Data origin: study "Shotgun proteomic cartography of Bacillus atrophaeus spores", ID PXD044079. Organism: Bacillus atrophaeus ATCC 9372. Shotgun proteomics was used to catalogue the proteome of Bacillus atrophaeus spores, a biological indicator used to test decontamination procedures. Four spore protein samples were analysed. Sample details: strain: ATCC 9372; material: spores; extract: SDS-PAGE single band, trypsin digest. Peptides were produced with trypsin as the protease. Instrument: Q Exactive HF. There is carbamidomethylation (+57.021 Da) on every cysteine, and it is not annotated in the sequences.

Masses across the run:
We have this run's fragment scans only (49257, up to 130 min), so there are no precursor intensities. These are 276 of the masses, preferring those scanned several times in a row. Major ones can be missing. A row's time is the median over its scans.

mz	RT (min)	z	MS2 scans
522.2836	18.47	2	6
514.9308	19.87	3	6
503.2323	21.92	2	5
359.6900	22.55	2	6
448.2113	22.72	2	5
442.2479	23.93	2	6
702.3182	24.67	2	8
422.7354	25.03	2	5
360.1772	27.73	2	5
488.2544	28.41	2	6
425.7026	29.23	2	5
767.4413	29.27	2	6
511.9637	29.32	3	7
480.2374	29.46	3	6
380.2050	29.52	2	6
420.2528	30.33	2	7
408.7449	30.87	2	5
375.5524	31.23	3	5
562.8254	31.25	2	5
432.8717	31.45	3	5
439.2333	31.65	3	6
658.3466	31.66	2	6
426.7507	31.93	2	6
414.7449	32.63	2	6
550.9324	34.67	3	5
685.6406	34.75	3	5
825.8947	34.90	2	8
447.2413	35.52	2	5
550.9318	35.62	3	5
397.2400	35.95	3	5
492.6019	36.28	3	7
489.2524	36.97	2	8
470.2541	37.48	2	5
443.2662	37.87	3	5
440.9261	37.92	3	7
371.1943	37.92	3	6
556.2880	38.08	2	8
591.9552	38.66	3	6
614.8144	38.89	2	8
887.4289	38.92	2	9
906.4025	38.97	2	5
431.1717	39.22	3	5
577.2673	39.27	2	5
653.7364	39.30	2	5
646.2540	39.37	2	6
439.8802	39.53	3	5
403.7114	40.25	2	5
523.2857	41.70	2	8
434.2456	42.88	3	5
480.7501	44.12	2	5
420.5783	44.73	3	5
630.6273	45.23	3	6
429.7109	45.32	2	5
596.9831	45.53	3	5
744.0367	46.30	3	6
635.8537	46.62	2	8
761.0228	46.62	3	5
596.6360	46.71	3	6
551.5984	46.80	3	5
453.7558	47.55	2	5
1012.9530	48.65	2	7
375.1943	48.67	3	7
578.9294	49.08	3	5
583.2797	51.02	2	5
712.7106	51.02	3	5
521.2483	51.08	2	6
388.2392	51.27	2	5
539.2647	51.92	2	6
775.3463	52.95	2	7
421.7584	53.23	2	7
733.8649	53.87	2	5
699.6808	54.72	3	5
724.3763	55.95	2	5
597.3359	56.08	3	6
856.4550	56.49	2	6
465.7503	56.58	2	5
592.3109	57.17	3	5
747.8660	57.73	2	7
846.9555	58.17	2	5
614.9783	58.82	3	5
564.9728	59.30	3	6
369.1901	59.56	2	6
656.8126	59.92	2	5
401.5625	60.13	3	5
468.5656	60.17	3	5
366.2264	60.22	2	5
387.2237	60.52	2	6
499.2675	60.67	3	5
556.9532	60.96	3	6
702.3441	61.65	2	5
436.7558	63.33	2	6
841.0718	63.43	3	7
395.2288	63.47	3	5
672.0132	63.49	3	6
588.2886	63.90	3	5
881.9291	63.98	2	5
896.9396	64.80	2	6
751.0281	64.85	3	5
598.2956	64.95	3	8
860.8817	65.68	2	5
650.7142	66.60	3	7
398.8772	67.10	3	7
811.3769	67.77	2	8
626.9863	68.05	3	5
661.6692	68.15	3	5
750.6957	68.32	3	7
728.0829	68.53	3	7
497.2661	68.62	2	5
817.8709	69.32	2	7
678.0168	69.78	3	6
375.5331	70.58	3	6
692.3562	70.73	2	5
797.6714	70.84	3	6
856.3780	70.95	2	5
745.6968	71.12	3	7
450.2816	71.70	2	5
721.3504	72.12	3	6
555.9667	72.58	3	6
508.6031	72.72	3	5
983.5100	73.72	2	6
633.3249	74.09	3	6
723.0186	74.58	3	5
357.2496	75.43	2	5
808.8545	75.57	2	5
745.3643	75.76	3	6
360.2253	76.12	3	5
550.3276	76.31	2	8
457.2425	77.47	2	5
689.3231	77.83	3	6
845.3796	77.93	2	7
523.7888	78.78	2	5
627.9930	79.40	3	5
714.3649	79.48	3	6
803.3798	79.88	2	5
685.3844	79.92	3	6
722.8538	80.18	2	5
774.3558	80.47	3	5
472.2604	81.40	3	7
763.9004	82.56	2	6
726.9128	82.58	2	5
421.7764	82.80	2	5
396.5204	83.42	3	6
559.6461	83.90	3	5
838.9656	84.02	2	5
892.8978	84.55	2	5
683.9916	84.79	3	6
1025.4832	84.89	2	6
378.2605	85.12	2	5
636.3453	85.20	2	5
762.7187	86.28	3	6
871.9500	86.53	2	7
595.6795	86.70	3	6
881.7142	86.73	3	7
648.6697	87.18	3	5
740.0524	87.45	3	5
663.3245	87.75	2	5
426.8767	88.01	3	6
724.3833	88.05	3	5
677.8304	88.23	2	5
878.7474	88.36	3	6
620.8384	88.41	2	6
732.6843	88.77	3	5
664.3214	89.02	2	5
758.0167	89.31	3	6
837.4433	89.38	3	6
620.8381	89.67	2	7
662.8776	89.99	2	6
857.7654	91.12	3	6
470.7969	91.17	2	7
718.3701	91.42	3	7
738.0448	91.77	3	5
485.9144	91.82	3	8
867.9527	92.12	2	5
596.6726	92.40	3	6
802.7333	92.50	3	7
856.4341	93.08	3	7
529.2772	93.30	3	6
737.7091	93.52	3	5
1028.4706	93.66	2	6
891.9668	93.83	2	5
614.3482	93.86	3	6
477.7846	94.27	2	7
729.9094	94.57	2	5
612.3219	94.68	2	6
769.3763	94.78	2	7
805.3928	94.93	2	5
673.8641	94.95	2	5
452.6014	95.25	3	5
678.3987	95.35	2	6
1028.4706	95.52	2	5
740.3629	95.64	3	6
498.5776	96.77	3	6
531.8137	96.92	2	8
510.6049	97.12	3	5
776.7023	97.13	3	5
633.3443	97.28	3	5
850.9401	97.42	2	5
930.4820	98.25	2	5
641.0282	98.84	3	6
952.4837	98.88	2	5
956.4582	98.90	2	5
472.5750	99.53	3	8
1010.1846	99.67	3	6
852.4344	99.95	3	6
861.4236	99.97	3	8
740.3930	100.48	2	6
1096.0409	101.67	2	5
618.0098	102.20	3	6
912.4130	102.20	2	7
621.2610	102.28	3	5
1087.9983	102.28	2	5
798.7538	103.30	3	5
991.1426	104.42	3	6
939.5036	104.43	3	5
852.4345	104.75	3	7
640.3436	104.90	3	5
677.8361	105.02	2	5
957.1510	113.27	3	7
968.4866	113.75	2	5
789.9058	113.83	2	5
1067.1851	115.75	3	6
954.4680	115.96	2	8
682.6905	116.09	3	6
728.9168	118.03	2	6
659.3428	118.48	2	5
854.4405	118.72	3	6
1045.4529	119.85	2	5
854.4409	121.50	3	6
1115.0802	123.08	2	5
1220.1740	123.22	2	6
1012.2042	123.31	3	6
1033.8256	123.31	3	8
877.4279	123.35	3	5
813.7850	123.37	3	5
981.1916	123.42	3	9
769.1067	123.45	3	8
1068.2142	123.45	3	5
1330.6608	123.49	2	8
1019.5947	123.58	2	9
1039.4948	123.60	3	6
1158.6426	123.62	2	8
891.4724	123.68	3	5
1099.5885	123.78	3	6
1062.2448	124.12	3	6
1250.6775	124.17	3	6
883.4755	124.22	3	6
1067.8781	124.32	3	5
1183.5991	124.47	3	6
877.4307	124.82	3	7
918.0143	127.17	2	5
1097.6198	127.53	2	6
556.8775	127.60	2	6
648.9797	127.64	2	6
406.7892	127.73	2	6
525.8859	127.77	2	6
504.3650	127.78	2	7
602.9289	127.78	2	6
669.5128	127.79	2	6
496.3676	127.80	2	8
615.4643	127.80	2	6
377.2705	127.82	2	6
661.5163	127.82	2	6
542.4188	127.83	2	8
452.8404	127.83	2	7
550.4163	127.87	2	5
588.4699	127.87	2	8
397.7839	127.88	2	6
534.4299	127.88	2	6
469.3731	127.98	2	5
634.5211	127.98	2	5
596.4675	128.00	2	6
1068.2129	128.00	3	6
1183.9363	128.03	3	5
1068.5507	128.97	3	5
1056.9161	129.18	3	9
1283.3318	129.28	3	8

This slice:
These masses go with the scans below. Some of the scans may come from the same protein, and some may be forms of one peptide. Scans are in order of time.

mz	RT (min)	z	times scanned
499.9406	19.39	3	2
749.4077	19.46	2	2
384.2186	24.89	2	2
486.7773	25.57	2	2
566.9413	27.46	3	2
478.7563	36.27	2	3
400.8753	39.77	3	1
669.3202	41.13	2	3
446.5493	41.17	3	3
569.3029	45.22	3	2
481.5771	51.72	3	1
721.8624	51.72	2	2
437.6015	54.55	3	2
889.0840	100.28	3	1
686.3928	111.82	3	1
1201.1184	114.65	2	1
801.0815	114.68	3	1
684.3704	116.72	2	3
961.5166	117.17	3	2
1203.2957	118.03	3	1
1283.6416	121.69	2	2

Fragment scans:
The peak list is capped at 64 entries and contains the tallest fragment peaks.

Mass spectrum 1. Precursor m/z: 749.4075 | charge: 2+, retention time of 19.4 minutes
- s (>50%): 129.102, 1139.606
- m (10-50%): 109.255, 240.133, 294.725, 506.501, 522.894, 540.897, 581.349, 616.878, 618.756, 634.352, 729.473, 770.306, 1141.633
Top hit: TEKPAFDKPHTVK
Match confidence: 90%
From: Pyruvate carboxylase (BATR1942_05205, A0ABM5LVT0)
Annotated peaks: 129.10: y1-H2O | 1139.61: y10 | 634.35: y11(2+) | 581.35: y5

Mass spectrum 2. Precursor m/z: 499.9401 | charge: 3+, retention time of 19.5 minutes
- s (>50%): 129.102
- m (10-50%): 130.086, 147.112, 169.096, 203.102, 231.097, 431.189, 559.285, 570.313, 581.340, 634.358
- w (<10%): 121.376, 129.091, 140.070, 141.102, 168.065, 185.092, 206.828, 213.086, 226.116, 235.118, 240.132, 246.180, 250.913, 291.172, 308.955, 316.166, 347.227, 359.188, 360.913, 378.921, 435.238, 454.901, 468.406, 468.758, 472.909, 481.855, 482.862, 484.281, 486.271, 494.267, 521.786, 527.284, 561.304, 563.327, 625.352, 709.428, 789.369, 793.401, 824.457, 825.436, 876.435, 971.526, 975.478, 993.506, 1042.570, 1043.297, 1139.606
The same neutral mass as scan 1, at another charge and at about the same time. Shared peaks include that scan's y5, y10 and y11(2+).
Top hit: TEKPAFDKPHTVK
Match confidence: 99%
From: Pyruvate carboxylase (BATR1942_05205, A0ABM5LVT0)
Annotated peaks: 129.10: y1-H2O | 570.31: y10(2+) | 581.34: y5 | 203.10: a2 | 634.36: y11(2+) | 169.10: internal-PA | 147.11: y1 | 130.09: y1-NH3 | 559.29: internal-PAFDK | 431.19: internal-PAFD | 231.10: b2 | 561.30: y10-H2O(2+) | 141.10: internal-PA-CO | 235.12: internal-PH | 824.46: y7 | 563.33: y5-H2O | 347.23: y3 | 709.43: y6 | 494.27: prec-NH3(3+) | 971.53: y8 | 246.18: y2 | 484.28: y4 | 1139.61: y10 | 625.35: y11-H2O(2+) | 521.79: y9(2+) | 291.17: y5(2+) | 789.37: b7 | 486.27: y8(2+) | 213.09: b2-H2O | 527.28: b5 | 1042.57: y9 | 316.17: internal-PAF | 359.19: b3

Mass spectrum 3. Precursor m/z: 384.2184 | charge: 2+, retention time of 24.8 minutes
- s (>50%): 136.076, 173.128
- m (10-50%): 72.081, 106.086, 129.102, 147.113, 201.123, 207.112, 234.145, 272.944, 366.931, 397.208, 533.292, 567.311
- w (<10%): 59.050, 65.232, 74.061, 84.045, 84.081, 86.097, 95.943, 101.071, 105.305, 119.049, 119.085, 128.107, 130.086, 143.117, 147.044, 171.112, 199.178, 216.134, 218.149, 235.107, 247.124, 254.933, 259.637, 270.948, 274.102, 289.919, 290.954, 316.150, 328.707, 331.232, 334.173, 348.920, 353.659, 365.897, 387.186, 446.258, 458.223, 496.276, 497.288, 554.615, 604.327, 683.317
Top hit: TVAVYSK
Match confidence: 99%
From: Pyruvate carboxylase (BATR1942_05205, A0ABM5LVT0)
Annotated peaks: 173.13: a2 | 136.08: immonium Y | 567.31: y5 | 234.15: y2 | 397.21: y3 | 201.12: b2 | 129.10: y1-H2O | 147.11: y1 | 72.08: immonium V | 74.06: a1 | 84.08: immonium K-NH3 | 171.11: internal-VA | 130.09: y1-NH3 | 216.13: y2-H2O | 143.12: internal-VA-CO | 334.17: internal-AVY | 496.28: y4
Probable co-eluting peptide: YASDLAK, 2+, precursor 384.20. Ions: 218.15: y2 | 235.11: b2 | 331.23: y3 | 446.26: y4 | 533.29: y5 | 604.33: y6

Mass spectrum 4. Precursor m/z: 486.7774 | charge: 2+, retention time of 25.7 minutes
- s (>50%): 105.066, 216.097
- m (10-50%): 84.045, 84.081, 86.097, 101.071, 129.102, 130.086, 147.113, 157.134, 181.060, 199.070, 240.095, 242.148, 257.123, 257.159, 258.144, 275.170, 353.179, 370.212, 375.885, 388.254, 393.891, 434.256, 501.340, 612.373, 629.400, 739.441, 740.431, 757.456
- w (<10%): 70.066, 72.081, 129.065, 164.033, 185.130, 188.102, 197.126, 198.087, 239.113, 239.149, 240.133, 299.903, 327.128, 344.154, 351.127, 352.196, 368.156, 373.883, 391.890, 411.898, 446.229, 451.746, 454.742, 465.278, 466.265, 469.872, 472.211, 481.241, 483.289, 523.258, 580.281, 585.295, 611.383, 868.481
Top hit: SQQQLIQK
Match confidence: 99%
From: Pyruvate carboxylase (BATR1942_05205, A0ABM5LVT0)
Annotated peaks: 216.10: b2 | 86.10: immonium L/I | 147.11: y1 | 757.46: y6 | 258.14: y2-NH3 | 275.17: y2 | 740.43: y6-NH3 | 129.10: y1-H2O | 501.34: y4 | 101.07: immonium Q | 388.25: y3 | 130.09: y1-NH3 | 257.16: y2-H2O | 199.07: b2-NH3 | 629.40: y5 | 84.08: immonium K-NH3 | 612.37: y5-NH3 | 257.12: internal-QQ | 84.05: immonium Q-NH3 | 242.15: internal-QL | 868.48: y7-NH3 | 198.09: b2-H2O | 344.15: b3 | 472.21: b4 | 483.29: internal-QQLI | 188.10: a2 | 585.30: b5 | 327.13: b3-NH3

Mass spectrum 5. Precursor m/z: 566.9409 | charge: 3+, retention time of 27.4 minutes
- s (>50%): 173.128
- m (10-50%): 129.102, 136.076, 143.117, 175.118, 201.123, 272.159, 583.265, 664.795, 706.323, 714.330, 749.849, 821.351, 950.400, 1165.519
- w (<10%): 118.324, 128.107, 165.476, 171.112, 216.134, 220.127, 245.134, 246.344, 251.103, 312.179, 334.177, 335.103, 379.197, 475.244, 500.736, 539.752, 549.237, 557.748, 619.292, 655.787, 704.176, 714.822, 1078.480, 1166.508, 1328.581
Relative to scan 3, the neutral mass is about 931.38 Da heavier. Shared peaks include scan 3's b2. Shifted by that mass: that scan's y1 to 1078.48 (y9 here), y2 to 1165.52 (y10 here), y3 to 1328.58 (y11 here).
Top hit: TVAVYSKEDSGSYHR
Match confidence: 99%
From: Pyruvate carboxylase (BATR1942_05205, A0ABM5LVT0)
Annotated peaks: 173.13: a2 | 749.85: y13(2+) | 201.12: b2 | 950.40: y8 | 664.80: y11(2+) | 136.08: immonium Y | 821.35: y7 | 583.27: y10(2+) | 1165.52: y10 | 706.32: y6 | 272.16: b3 | 143.12: internal-VA-CO | 175.12: y1 | 714.33: y12(2+) | 171.11: internal-VA | 1078.48: y9 | 539.75: y9(2+) | 619.29: y5 | 216.13: internal-SK | 1328.58: y11 | 655.79: y11-H2O(2+) | 475.24: y3 | 379.20: internal-YSK | 334.18: internal-AVY | 251.10: internal-YS | 312.18: y2

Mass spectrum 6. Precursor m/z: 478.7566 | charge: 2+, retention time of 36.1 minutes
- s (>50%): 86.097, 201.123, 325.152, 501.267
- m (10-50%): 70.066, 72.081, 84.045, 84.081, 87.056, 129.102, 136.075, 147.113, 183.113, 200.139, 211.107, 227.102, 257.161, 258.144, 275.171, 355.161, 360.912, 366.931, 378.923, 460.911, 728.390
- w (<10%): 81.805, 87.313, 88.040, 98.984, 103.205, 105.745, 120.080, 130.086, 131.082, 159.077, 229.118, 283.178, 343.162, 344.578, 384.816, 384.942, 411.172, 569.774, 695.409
Top hit: EVNIPEQK
Match confidence: 99%
From: Pyruvate carboxylase (BATR1942_05205, A0ABM5LVT0)
Annotated peaks: 501.27: y4 | 86.10: immonium L/I | 201.12: a2 | 325.15: b3-H2O | 129.10: y1-H2O | 70.07: immonium P | 84.08: immonium K-NH3 | 211.11: b2-H2O | 275.17: y2 | 147.11: y1 | 72.08: immonium V | 355.16: internal-PEQ | 258.14: y2-NH3 | 84.05: immonium E-H2O | 87.06: immonium N | 257.16: y2-H2O | 728.39: y6 | 227.10: internal-PE | 130.09: y1-NH3 | 229.12: b2 | 343.16: b3

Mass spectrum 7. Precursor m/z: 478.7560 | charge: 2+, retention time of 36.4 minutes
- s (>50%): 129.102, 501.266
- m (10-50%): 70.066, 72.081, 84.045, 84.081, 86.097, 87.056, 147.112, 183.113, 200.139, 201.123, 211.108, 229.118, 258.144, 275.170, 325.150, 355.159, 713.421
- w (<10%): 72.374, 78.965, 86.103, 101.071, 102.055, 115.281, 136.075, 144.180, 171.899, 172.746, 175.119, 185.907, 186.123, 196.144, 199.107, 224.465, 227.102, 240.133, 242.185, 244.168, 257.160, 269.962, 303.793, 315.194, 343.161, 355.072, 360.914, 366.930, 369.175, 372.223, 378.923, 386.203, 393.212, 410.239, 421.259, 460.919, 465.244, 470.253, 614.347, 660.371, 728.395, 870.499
Same precursor as scan 6 and at about the same time. Shared peaks include scan 6's b2, b3, y1, y2, y4 and y6.
Top hit: EVNIPEQK
Match confidence: 99%
From: Pyruvate carboxylase (BATR1942_05205, A0ABM5LVT0)
Annotated peaks: 501.27: y4 | 129.10: y1-H2O | 325.15: b3-H2O | 201.12: a2 | 86.10: immonium L/I | 211.11: b2-H2O | 70.07: immonium P | 275.17: y2 | 355.16: internal-PEQ | 258.14: y2-NH3 | 84.08: immonium K-NH3 | 72.08: immonium V | 84.05: immonium E-H2O | 147.11: y1 | 229.12: b2 | 87.06: immonium N | 101.07: immonium Q | 343.16: b3 | 257.16: y2-H2O | 728.40: y6 | 102.06: a1 | 227.10: internal-PE | 386.20: y3-H2O | 614.35: y5 | 199.11: internal-PE-CO

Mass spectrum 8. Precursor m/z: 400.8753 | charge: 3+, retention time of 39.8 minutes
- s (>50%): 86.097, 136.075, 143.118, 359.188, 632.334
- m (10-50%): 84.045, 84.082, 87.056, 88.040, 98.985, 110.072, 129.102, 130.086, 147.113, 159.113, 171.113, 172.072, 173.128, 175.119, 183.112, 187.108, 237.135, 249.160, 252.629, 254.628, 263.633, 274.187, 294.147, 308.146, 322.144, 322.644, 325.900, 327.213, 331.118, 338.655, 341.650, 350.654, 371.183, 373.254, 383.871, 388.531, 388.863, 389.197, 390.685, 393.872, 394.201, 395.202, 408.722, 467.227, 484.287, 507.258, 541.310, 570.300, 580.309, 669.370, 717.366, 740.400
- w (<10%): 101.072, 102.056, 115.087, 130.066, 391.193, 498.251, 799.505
Top hit: NGNVVHLYER
Match confidence: 99%
From: Pyruvate carboxylase (BATR1942_05205, A0ABM5LVT0)
Annotated peaks: 86.10: immonium L/I | 136.08: immonium Y | 359.19: y5(2+) | 175.12: y1 | 580.31: y4 | 110.07: immonium H | 408.72: y6(2+) | 467.23: y3 | 717.37: y5 | 87.06: a1 | 84.05: immonium E-H2O | 395.20: prec-NH3(3+) | 172.07: b2 | 102.06: immonium E

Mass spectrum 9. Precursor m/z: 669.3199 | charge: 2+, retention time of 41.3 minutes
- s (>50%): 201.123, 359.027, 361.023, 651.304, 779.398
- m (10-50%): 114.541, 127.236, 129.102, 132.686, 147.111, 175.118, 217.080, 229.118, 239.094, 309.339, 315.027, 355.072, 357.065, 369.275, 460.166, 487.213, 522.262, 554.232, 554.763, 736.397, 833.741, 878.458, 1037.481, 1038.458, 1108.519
Top hit: SENEVKEAFER
Match confidence: 99%
From: Pyruvate carboxylase (BATR1942_05205, A0ABM5LVT0)
Annotated peaks: 779.40: y6 | 651.30: y5 | 175.12: y1 | 522.26: y4 | 878.46: y7 | 460.17: b4 | 217.08: b2

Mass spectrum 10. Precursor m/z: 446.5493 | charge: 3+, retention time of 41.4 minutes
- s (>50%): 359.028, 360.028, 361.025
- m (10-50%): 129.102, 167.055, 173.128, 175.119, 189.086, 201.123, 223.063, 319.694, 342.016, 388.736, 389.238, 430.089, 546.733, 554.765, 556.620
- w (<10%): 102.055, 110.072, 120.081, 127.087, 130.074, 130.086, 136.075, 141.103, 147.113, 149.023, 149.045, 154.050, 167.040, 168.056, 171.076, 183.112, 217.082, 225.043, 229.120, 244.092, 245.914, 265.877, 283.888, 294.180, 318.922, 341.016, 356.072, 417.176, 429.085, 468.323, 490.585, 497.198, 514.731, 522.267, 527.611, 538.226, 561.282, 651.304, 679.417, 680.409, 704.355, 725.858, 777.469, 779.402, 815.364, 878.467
The same neutral mass as scan 9, in a different charge state and at about the same time. The peaks in common include scan 9's b2, y1, y4, y5, y6 and y7.
Top hit: SENEVKEAFER
Match confidence: 90%
From: Pyruvate carboxylase (BATR1942_05205, A0ABM5LVT0)
Annotated peaks: 175.12: y1 | 189.09: a2 | 651.30: y5 | 120.08: immonium F | 102.06: immonium E | 217.08: b2 | 522.27: y4 | 779.40: y6 | 878.47: y7 | 561.28: y9(2+)

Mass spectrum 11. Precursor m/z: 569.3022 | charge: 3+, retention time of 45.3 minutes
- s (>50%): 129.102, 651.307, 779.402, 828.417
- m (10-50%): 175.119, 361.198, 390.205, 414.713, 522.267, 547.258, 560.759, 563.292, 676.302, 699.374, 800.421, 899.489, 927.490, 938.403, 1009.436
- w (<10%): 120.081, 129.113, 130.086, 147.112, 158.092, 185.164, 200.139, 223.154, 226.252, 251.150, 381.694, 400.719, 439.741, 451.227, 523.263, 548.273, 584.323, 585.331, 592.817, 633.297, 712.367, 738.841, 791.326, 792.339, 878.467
Compared with scan 10, the neutral mass is about 368.26 Da heavier. The peaks in common include scan 10's y1, y4, y5, y6 and y7. Moved by the same mass: that scan's b2 to 585.33 (b5 here).
Top hit: IVRSENEVKEAFER
Match confidence: 99%
From: Pyruvate carboxylase (BATR1942_05205, A0ABM5LVT0)
Annotated peaks: 828.42: b7 | 651.31: y5 | 779.40: y6 | 927.49: b8 | 522.27: y4 | 175.12: y1 | 800.42: a7 | 699.37: b6 | 414.71: b7(2+) | 390.21: y6(2+) | 899.49: a8 | 563.29: prec-H2O(3+) | 451.23: y3 | 878.47: y7 | 120.08: immonium F | 381.69: y6-NH3(2+) | 592.82: b10(2+) | 129.11: immonium R | 185.16: a2 | 585.33: b5 | 158.09: y1-NH3 | 633.30: y5-H2O | 439.74: y7(2+)

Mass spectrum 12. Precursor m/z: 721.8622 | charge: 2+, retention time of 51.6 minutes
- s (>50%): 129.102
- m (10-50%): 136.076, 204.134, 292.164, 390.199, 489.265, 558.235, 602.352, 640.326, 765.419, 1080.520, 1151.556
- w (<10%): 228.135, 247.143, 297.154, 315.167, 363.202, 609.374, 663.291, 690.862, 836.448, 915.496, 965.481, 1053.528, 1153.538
Top hit: YKADEAYLVGEGK
Match confidence: 99%
From: Pyruvate carboxylase (BATR1942_05205, A0ABM5LVT0)
Annotated peaks: 129.10: y1-H2O | 1151.56: y11 | 292.16: b2 | 390.20: y4 | 136.08: immonium Y | 204.13: y2 | 640.33: y12(2+) | 489.27: y5 | 1080.52: y10 | 765.42: y7 | 602.35: y6 | 965.48: y9 | 836.45: y8 | 363.20: b3 | 1053.53: b9 | 315.17: y3-H2O

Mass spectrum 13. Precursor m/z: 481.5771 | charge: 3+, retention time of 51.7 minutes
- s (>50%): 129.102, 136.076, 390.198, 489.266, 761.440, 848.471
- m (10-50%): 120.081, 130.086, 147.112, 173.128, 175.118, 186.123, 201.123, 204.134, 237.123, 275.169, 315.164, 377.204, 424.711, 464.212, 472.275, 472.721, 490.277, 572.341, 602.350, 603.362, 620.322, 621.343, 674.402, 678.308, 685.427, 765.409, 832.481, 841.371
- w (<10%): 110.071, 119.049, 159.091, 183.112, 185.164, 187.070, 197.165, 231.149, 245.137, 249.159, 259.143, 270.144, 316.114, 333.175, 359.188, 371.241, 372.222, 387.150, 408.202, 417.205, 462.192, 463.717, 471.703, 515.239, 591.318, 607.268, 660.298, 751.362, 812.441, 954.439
Same neutral mass as scan 12, in a different charge state and at about the same time. Shared peaks include scan 12's y2, y4, y5, y6 and y7.
Top hit: YKADEAYLVGEGK
Match confidence: 99%
From: Pyruvate carboxylase (BATR1942_05205, A0ABM5LVT0)
Annotated peaks: 129.10: y1-H2O | 136.08: immonium Y | 489.27: y5 | 390.20: y4 | 204.13: y2 | 602.35: y6 | 678.31: b6 | 841.37: b7 | 147.11: y1 | 130.09: y1-NH3 | 186.12: y2-H2O | 315.16: y3-H2O | 765.41: y7 | 245.14: y5(2+) | 316.11: internal-ADE | 660.30: b6-H2O | 607.27: b5 | 387.15: internal-ADEA | 333.18: y3

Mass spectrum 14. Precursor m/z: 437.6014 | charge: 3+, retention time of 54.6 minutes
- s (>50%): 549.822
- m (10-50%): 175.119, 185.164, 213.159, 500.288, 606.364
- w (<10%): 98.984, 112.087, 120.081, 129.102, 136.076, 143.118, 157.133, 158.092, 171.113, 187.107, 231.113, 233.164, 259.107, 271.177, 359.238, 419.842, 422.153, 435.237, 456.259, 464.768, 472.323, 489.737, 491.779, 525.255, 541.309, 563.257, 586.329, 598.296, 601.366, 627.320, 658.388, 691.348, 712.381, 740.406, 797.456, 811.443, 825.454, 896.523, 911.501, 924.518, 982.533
Top hit: VLVANRGEIAIR
Match confidence: 99%
From: Pyruvate carboxylase (BATR1942_05205, A0ABM5LVT0)
Annotated peaks: 549.82: y10(2+) | 185.16: a2 | 606.36: y11(2+) | 500.29: y9(2+) | 213.16: b2 | 175.12: y1 | 658.39: y6 | 472.32: y4 | 464.77: y8(2+) | 541.31: y10-NH3(2+) | 982.53: y9-NH3 | 158.09: y1-NH3 | 456.26: y8-NH3(2+) | 143.12: internal-VA-CO | 797.46: y7-NH3 | 271.18: y2-NH3 | 911.50: y8-NH3 | 112.09: immonium R-NH3 | 601.37: y5 | 491.78: y9-NH3(2+) | 359.24: y3 | 171.11: internal-VA

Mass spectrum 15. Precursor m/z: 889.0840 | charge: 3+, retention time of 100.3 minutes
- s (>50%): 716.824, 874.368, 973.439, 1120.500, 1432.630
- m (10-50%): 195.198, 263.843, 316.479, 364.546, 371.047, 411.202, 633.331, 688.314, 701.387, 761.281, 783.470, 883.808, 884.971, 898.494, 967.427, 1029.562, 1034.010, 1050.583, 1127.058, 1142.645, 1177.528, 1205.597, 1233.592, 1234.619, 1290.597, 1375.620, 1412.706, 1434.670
Top hit: RCEEEGIVFIGPTSEHLNMFGDK
Match confidence: 90%
From: Pyruvate carboxylase (BATR1942_05205, A0ABM5LVT0)
Annotated peaks: 973.44: b8 | 874.37: b7 | 1120.50: b9 | 1432.63: y13 | 716.82: y13(2+) | 688.31: y12(2+) | 1233.59: b10 | 761.28: b6 | 1375.62: y12 | 1290.60: b11 | 1177.53: y10

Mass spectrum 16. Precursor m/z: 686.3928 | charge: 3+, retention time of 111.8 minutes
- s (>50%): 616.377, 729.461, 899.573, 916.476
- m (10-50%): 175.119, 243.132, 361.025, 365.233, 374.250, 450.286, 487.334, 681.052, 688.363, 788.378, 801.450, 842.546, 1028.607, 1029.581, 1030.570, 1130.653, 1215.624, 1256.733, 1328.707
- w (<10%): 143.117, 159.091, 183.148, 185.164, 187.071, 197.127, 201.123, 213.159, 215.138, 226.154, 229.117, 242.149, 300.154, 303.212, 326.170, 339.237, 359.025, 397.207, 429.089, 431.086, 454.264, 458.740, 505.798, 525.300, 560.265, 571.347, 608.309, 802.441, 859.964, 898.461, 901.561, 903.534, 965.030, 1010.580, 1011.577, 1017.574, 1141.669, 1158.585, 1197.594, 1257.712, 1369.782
Top hit: KPIDAYLDIEGIIEIAKR
Match confidence: 99%
From: Pyruvate carboxylase (BATR1942_05205, A0ABM5LVT0)
Annotated peaks: 729.46: y6 | 916.48: b8 | 616.38: y5 | 899.57: y8 | 1028.61: y9 | 1215.62: b11 | 487.33: y4 | 175.12: y1 | 688.36: b6 | 374.25: y3 | 365.23: y6(2+) | 842.55: y7 | 801.45: b7 | 243.13: internal-IE | 1328.71: b12 | 1256.73: y11 | 450.29: y8(2+) | 229.12: internal-ID | 215.14: internal-IE-CO | 326.17: internal-PID | 525.30: b5 | 560.27: internal-PIDAY | 802.44: y14(2+) | 201.12: internal-ID-CO | 1158.59: b10 | 608.31: b11(2+) | 1011.58: y9-NH3 | 454.26: b4 | 965.03: y17(2+) | 300.15: internal-IDA | 458.74: b8(2+) | 898.46: b8-H2O | 397.21: internal-PIDA | 1197.59: b11-H2O | 859.96: y15(2+) | 1369.78: y12 | 339.24: b3 | 1010.58: y9-H2O | 303.21: y2 | 505.80: y9-H2O(2+) | 571.35: y10(2+) | 187.07: internal-DA | 226.15: b2

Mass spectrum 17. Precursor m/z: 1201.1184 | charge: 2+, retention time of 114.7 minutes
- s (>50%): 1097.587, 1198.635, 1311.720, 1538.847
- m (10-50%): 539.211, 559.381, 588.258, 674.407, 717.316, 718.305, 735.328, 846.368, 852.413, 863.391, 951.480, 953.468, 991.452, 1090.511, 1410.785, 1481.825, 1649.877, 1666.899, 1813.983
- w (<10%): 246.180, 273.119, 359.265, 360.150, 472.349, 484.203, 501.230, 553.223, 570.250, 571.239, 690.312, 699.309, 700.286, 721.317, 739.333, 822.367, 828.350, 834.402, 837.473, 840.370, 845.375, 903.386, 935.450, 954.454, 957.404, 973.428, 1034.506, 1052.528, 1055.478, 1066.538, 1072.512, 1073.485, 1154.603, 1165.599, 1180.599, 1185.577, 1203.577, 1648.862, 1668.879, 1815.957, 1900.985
Top hit: LDTGNSFQGAVITPYYDSLLVK
Match confidence: 99%
From: Pyruvate carboxylase (BATR1942_05205, A0ABM5LVT0)
Annotated peaks: 1097.59: y9 | 1198.64: y10 | 1311.72: y11 | 1538.85: y14 | 1410.79: y12 | 539.21: internal-PYYD | 559.38: y5 | 1649.88: y15-NH3 | 1666.90: y15 | 1481.83: y13 | 846.37: b8-NH3 | 863.39: b8 | 991.45: b10 | 735.33: b7 | 674.41: y6 | 1813.98: y16 | 718.31: b7-NH3 | 717.32: b7-H2O | 1090.51: b11 | 588.26: b6 | 739.33: internal-PYYDSL | 273.12: internal-TGN | 1072.51: b11-H2O | 973.43: b10-H2O | 360.15: internal-TGNS | 837.47: y7 | 1073.49: b11-NH3 | 845.38: b8-H2O | 571.24: b6-NH3 | 570.25: b6-H2O | 359.27: y3 | 501.23: b5 | 472.35: y4 | 1900.99: y17 | 484.20: b5-NH3 | 903.39: b9-NH3 | 1185.58: b12-H2O | 246.18: y2

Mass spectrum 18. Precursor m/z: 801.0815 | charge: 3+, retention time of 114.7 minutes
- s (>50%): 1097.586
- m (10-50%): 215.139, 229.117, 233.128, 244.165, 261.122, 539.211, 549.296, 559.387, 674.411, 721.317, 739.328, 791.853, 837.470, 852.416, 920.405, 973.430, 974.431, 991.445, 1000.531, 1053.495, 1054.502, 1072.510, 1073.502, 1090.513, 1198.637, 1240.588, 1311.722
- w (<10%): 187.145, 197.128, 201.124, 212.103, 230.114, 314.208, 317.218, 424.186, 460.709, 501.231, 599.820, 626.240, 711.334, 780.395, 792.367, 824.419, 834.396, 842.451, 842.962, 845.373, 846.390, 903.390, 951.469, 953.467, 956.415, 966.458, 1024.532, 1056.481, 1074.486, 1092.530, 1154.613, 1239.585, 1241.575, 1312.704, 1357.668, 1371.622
Same neutral mass as scan 17, at another charge and at about the same time. Recurring here: that scan's b10, b11, y5, y6, y7, y9, y10 and y11.
Top hit: LDTGNSFQGAVITPYYDSLLVK
Match confidence: 99%
From: Pyruvate carboxylase (BATR1942_05205, A0ABM5LVT0)
Annotated peaks: 1097.59: y9 | 1198.64: y10 | 549.30: y9(2+) | 837.47: y7 | 991.45: b10 | 1000.53: y8 | 1090.51: b11 | 539.21: internal-PYYD | 261.12: internal-PY | 215.14: internal-IT | 739.33: internal-PYYDSL | 233.13: internal-PY-CO | 1311.72: y11 | 920.41: b9 | 974.43: b10-NH3 | 1073.50: b11-NH3 | 674.41: y6 | 1072.51: b11-H2O | 973.43: b10-H2O | 559.39: y5 | 229.12: b2 | 599.82: y10(2+) | 314.21: internal-VIT | 201.12: a2 | 187.15: internal-IT-CO | 501.23: b5 | 197.13: internal-IT-H2O | 845.37: b8-H2O | 626.24: internal-PYYDS | 424.19: internal-PYY | 903.39: b9-NH3

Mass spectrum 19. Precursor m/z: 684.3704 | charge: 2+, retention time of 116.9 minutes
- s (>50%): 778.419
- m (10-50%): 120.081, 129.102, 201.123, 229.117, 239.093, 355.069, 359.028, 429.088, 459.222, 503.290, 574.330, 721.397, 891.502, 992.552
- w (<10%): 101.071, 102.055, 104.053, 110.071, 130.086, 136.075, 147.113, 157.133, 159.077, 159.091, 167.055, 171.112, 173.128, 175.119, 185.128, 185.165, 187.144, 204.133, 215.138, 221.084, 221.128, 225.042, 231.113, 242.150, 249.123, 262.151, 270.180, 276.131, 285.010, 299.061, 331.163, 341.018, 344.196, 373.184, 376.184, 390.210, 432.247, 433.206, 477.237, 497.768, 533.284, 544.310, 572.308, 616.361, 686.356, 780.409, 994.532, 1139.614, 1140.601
Top hit: DIFTIGFAIQSR
Match confidence: 99%
From: Pyruvate carboxylase (BATR1942_05205, A0ABM5LVT0)
Annotated peaks: 778.42: y7 | 201.12: a2 | 120.08: immonium F | 229.12: b2 | 891.50: y8 | 459.22: b4-H2O | 992.55: y9 | 721.40: y6 | 574.33: y5 | 503.29: y4 | 477.24: b4 | 231.11: internal-FT-H2O | 1139.61: y10 | 157.13: internal-AI-CO | 390.21: y3 | 175.12: y1 | 249.12: internal-FT | 187.14: internal-TI-CO | 376.18: b3 | 185.13: internal-AI | 221.13: internal-FT-CO | 262.15: y2 | 101.07: immonium Q | 171.11: internal-IG | 215.14: internal-TI | 572.31: b5-H2O | 276.13: internal-GFA | 242.15: internal-IQ | 373.18: y3-NH3

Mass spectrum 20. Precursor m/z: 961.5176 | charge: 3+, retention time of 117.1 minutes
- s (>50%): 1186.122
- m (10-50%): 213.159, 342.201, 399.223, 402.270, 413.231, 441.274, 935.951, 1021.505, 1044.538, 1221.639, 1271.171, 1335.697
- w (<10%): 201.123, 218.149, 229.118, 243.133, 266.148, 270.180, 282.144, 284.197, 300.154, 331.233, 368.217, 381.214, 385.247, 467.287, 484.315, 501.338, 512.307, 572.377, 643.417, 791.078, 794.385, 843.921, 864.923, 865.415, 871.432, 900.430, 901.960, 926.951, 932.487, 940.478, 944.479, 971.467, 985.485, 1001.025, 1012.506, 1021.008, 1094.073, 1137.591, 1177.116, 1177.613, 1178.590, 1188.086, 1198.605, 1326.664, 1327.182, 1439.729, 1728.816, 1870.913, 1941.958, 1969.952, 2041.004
Top hit: VIEVAPSVSLSNELRDQICEAAVALAK
Match confidence: 99%
From: Pyruvate carboxylase (BATR1942_05205, A0ABM5LVT0)
Annotated peaks: 1186.12: y22(2+) | 342.20: b3 | 1221.64: y23(2+) | 213.16: b2 | 1335.70: y25(2+) | 1044.54: y19(2+) | 441.27: b4 | 1271.17: y24(2+) | 402.27: y4 | 512.31: b5 | 243.13: internal-IE | 300.15: internal-EVA | 1177.61: y22-NH3(2+) | 331.23: y3 | 944.48: y17(2+) | 229.12: internal-EV | 1137.59: y21(2+) | 201.12: y2-NH3 | 932.49: y9 | 484.32: y5-NH3 | 1094.07: y20(2+) | 218.15: y2 | 501.34: y5 | 572.38: y6 | 1001.03: y18(2+) | 1327.18: y25-NH3(2+) | 643.42: y7 | 284.20: internal-VAL | 1870.91: y17-NH3 | 282.14: internal-EVA-H2O | 1177.12: y22-H2O(2+) | 385.25: y4-NH3

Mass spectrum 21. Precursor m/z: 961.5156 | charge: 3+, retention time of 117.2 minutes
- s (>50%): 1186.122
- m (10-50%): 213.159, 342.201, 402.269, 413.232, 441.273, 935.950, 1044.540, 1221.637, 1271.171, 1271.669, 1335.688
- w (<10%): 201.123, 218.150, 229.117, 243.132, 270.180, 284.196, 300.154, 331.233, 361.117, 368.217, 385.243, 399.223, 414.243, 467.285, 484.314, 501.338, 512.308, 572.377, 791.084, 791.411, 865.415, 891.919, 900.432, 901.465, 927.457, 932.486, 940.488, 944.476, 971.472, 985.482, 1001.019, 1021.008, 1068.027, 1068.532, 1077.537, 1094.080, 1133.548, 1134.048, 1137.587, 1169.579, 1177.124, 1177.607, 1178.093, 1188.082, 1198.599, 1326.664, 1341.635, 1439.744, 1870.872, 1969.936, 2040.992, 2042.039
The same precursor as scan 20 and at about the same time. The peaks in common include that scan's y18(2+), y19(2+), y20(2+), y21(2+), y22(2+), y23(2+), y24(2+) and y25(2+).
Top hit: VIEVAPSVSLSNELRDQICEAAVALAK
Match confidence: 99%
From: Pyruvate carboxylase (BATR1942_05205, A0ABM5LVT0)
Annotated peaks: 1186.12: y22(2+) | 342.20: b3 | 1221.64: y23(2+) | 213.16: b2 | 1335.69: y25(2+) | 1271.67: y24(2+) iso1 | 441.27: b4 | 1044.54: y19(2+) | 402.27: y4 | 1271.17: y24(2+) | 512.31: b5 | 243.13: internal-IE | 1137.59: y21(2+) | 944.48: y17(2+) | 300.15: internal-EVA | 331.23: y3 | 1177.61: y22-NH3(2+) | 932.49: y9 | 218.15: y2 | 229.12: internal-EV | 484.31: y5-NH3 | 201.12: y2-NH3 | 1177.12: y22-H2O(2+) | 1001.02: y18(2+) | 1094.08: y20(2+) | 501.34: y5 | 361.12: internal-CEA | 572.38: y6 | 385.24: y4-NH3 | 284.20: internal-VAL

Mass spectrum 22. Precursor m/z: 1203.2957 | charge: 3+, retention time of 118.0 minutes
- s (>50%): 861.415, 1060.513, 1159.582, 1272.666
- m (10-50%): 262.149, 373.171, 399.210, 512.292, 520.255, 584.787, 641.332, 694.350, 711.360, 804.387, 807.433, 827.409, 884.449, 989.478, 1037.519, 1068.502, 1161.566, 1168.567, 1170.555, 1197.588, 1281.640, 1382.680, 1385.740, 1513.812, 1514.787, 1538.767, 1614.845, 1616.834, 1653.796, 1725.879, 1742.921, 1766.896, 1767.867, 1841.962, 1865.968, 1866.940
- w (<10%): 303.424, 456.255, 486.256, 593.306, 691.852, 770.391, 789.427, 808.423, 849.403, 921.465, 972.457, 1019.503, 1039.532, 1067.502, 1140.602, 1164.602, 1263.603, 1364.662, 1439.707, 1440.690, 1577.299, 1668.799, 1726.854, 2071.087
Top hit: VQVEHTITEMITGVDIVQTQILVAQGYELHSR
Match confidence: 99%
From: Pyruvate carboxylase (BATR1942_05205, A0ABM5LVT0)
Annotated peaks: 1060.51: y9 | 1159.58: y10 | 1272.67: y11 | 861.42: y7 | 1168.57: b10 | 1385.74: y12 | 1281.64: b11 | 989.48: y8 | 1614.85: y14 | 1742.92: y15 | 1037.52: b9 | 1513.81: y13 | 373.17: internal-TGVD | 1865.97: b17 | 1538.77: b14 | 1766.90: b16 | 399.21: y3 | 1653.80: b15 | 1841.96: y16 | 262.15: y2 | 807.43: b7 | 1382.68: b12 | 827.41: b15(2+) | 694.35: b6 | 711.36: b13-H2O(2+) | 641.33: y5 | 512.29: y4 | 804.39: y6 | 584.79: b10(2+) | 1725.88: y15-NH3 | 789.43: b7-H2O | 691.85: b12(2+) | 972.46: y8-NH3 | 1039.53: b19-NH3(2+) | 1364.66: b12-H2O | 593.31: b5 | 1439.71: b13 | 1019.50: b9-H2O

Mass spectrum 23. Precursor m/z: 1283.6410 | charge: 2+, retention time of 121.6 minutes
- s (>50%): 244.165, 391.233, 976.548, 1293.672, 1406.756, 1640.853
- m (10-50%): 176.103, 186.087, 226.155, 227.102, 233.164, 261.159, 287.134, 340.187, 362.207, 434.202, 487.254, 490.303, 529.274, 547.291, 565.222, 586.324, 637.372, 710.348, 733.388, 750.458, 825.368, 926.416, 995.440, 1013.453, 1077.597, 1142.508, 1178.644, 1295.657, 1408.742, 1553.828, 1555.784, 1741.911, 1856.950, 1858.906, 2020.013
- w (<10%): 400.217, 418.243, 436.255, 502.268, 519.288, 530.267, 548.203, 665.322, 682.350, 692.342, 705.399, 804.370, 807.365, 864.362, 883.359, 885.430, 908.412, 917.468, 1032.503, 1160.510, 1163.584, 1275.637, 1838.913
Top hit: FLTGQYDTSFIDTTPELFVFPK
Match confidence: 99%
From: Pyruvate carboxylase (BATR1942_05205, A0ABM5LVT0)
Annotated peaks: 976.55: y8 | 1293.67: y11 | 391.23: y3 | 244.17: y2 | 1406.76: y12 | 1640.85: y14 | 1553.83: y13 | 1178.64: y10 | 287.13: internal-TGQ | 1077.60: y9 | 637.37: y5 | 1856.95: y16 | 233.16: a2 | 1741.91: y15 | 2020.01: y17 | 261.16: b2 | 490.30: y4 | 547.29: b5 | 340.19: internal-PEL | 733.39: internal-PELFVF | 586.32: internal-PELFV | 750.46: y6 | 825.37: b7 | 362.21: b3 | 710.35: b6 | 226.16: y2-H2O | 529.27: b5-H2O | 995.44: b9-H2O | 186.09: internal-GQ | 926.42: b8 | 487.25: internal-PELF | 1142.51: b10-H2O | 1013.45: b9 | 227.10: internal-PE | 692.34: b6-H2O | 530.27: b5-NH3 | 807.37: b7-H2O | 908.41: b8-H2O | 519.29: a5 | 400.22: internal-LTGQ | 1160.51: b10 | 682.35: a6 | 1838.91: y16-H2O

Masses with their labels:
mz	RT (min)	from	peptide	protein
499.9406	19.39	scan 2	TEKPAFDKPHTVK	Pyruvate carboxylase (A0ABM5LVT0)
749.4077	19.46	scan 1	TEKPAFDKPHTVK	Pyruvate carboxylase (A0ABM5LVT0)
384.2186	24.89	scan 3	TVAVYSK	Pyruvate carboxylase (A0ABM5LVT0)
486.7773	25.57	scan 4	SQQQLIQK	Pyruvate carboxylase (A0ABM5LVT0)
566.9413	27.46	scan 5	TVAVYSKEDSGSYHR	Pyruvate carboxylase (A0ABM5LVT0)
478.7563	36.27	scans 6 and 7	EVNIPEQK	Pyruvate carboxylase (A0ABM5LVT0)
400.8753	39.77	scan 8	NGNVVHLYER	Pyruvate carboxylase (A0ABM5LVT0)
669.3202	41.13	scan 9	SENEVKEAFER	Pyruvate carboxylase (A0ABM5LVT0)
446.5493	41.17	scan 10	SENEVKEAFER	Pyruvate carboxylase (A0ABM5LVT0)
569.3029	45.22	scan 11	IVRSENEVKEAFER	Pyruvate carboxylase (A0ABM5LVT0)
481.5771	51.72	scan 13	YKADEAYLVGEGK	Pyruvate carboxylase (A0ABM5LVT0)
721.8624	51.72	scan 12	YKADEAYLVGEGK	Pyruvate carboxylase (A0ABM5LVT0)
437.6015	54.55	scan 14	VLVANRGEIAIR	Pyruvate carboxylase (A0ABM5LVT0)
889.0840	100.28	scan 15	RCEEEGIVFIGPTSEHLNMFGDK	Pyruvate carboxylase (A0ABM5LVT0)
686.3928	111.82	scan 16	KPIDAYLDIEGIIEIAKR	Pyruvate carboxylase (A0ABM5LVT0)
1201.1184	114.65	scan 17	LDTGNSFQGAVITPYYDSLLVK	Pyruvate carboxylase (A0ABM5LVT0)
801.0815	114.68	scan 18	LDTGNSFQGAVITPYYDSLLVK	Pyruvate carboxylase (A0ABM5LVT0)
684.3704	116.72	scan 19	DIFTIGFAIQSR	Pyruvate carboxylase (A0ABM5LVT0)
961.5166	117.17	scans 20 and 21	VIEVAPSVSLSNELRDQICEAAVALAK	Pyruvate carboxylase (A0ABM5LVT0)
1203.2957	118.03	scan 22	VQVEHTITEMITGVDIVQTQILVAQGYELHSR	Pyruvate carboxylase (A0ABM5LVT0)
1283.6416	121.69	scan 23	FLTGQYDTSFIDTTPELFVFPK	Pyruvate carboxylase (A0ABM5LVT0)

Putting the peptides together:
- Scans 1, 2, 3, 4, 5, 6, 7, 8, 9, 10, 11, 12, 13, 14, 15, 16, 17, 18, 19, 20, 21, 22 and 23: 17 peptides of Pyruvate carboxylase (BATR1942_05205, A0ABM5LVT0). These scans cover residues 2-21, 33-78, 100-122, 176-189, 224-233, 244-270, 298-349, 379-400, 443-464 and 490-502 of its 1149 residues.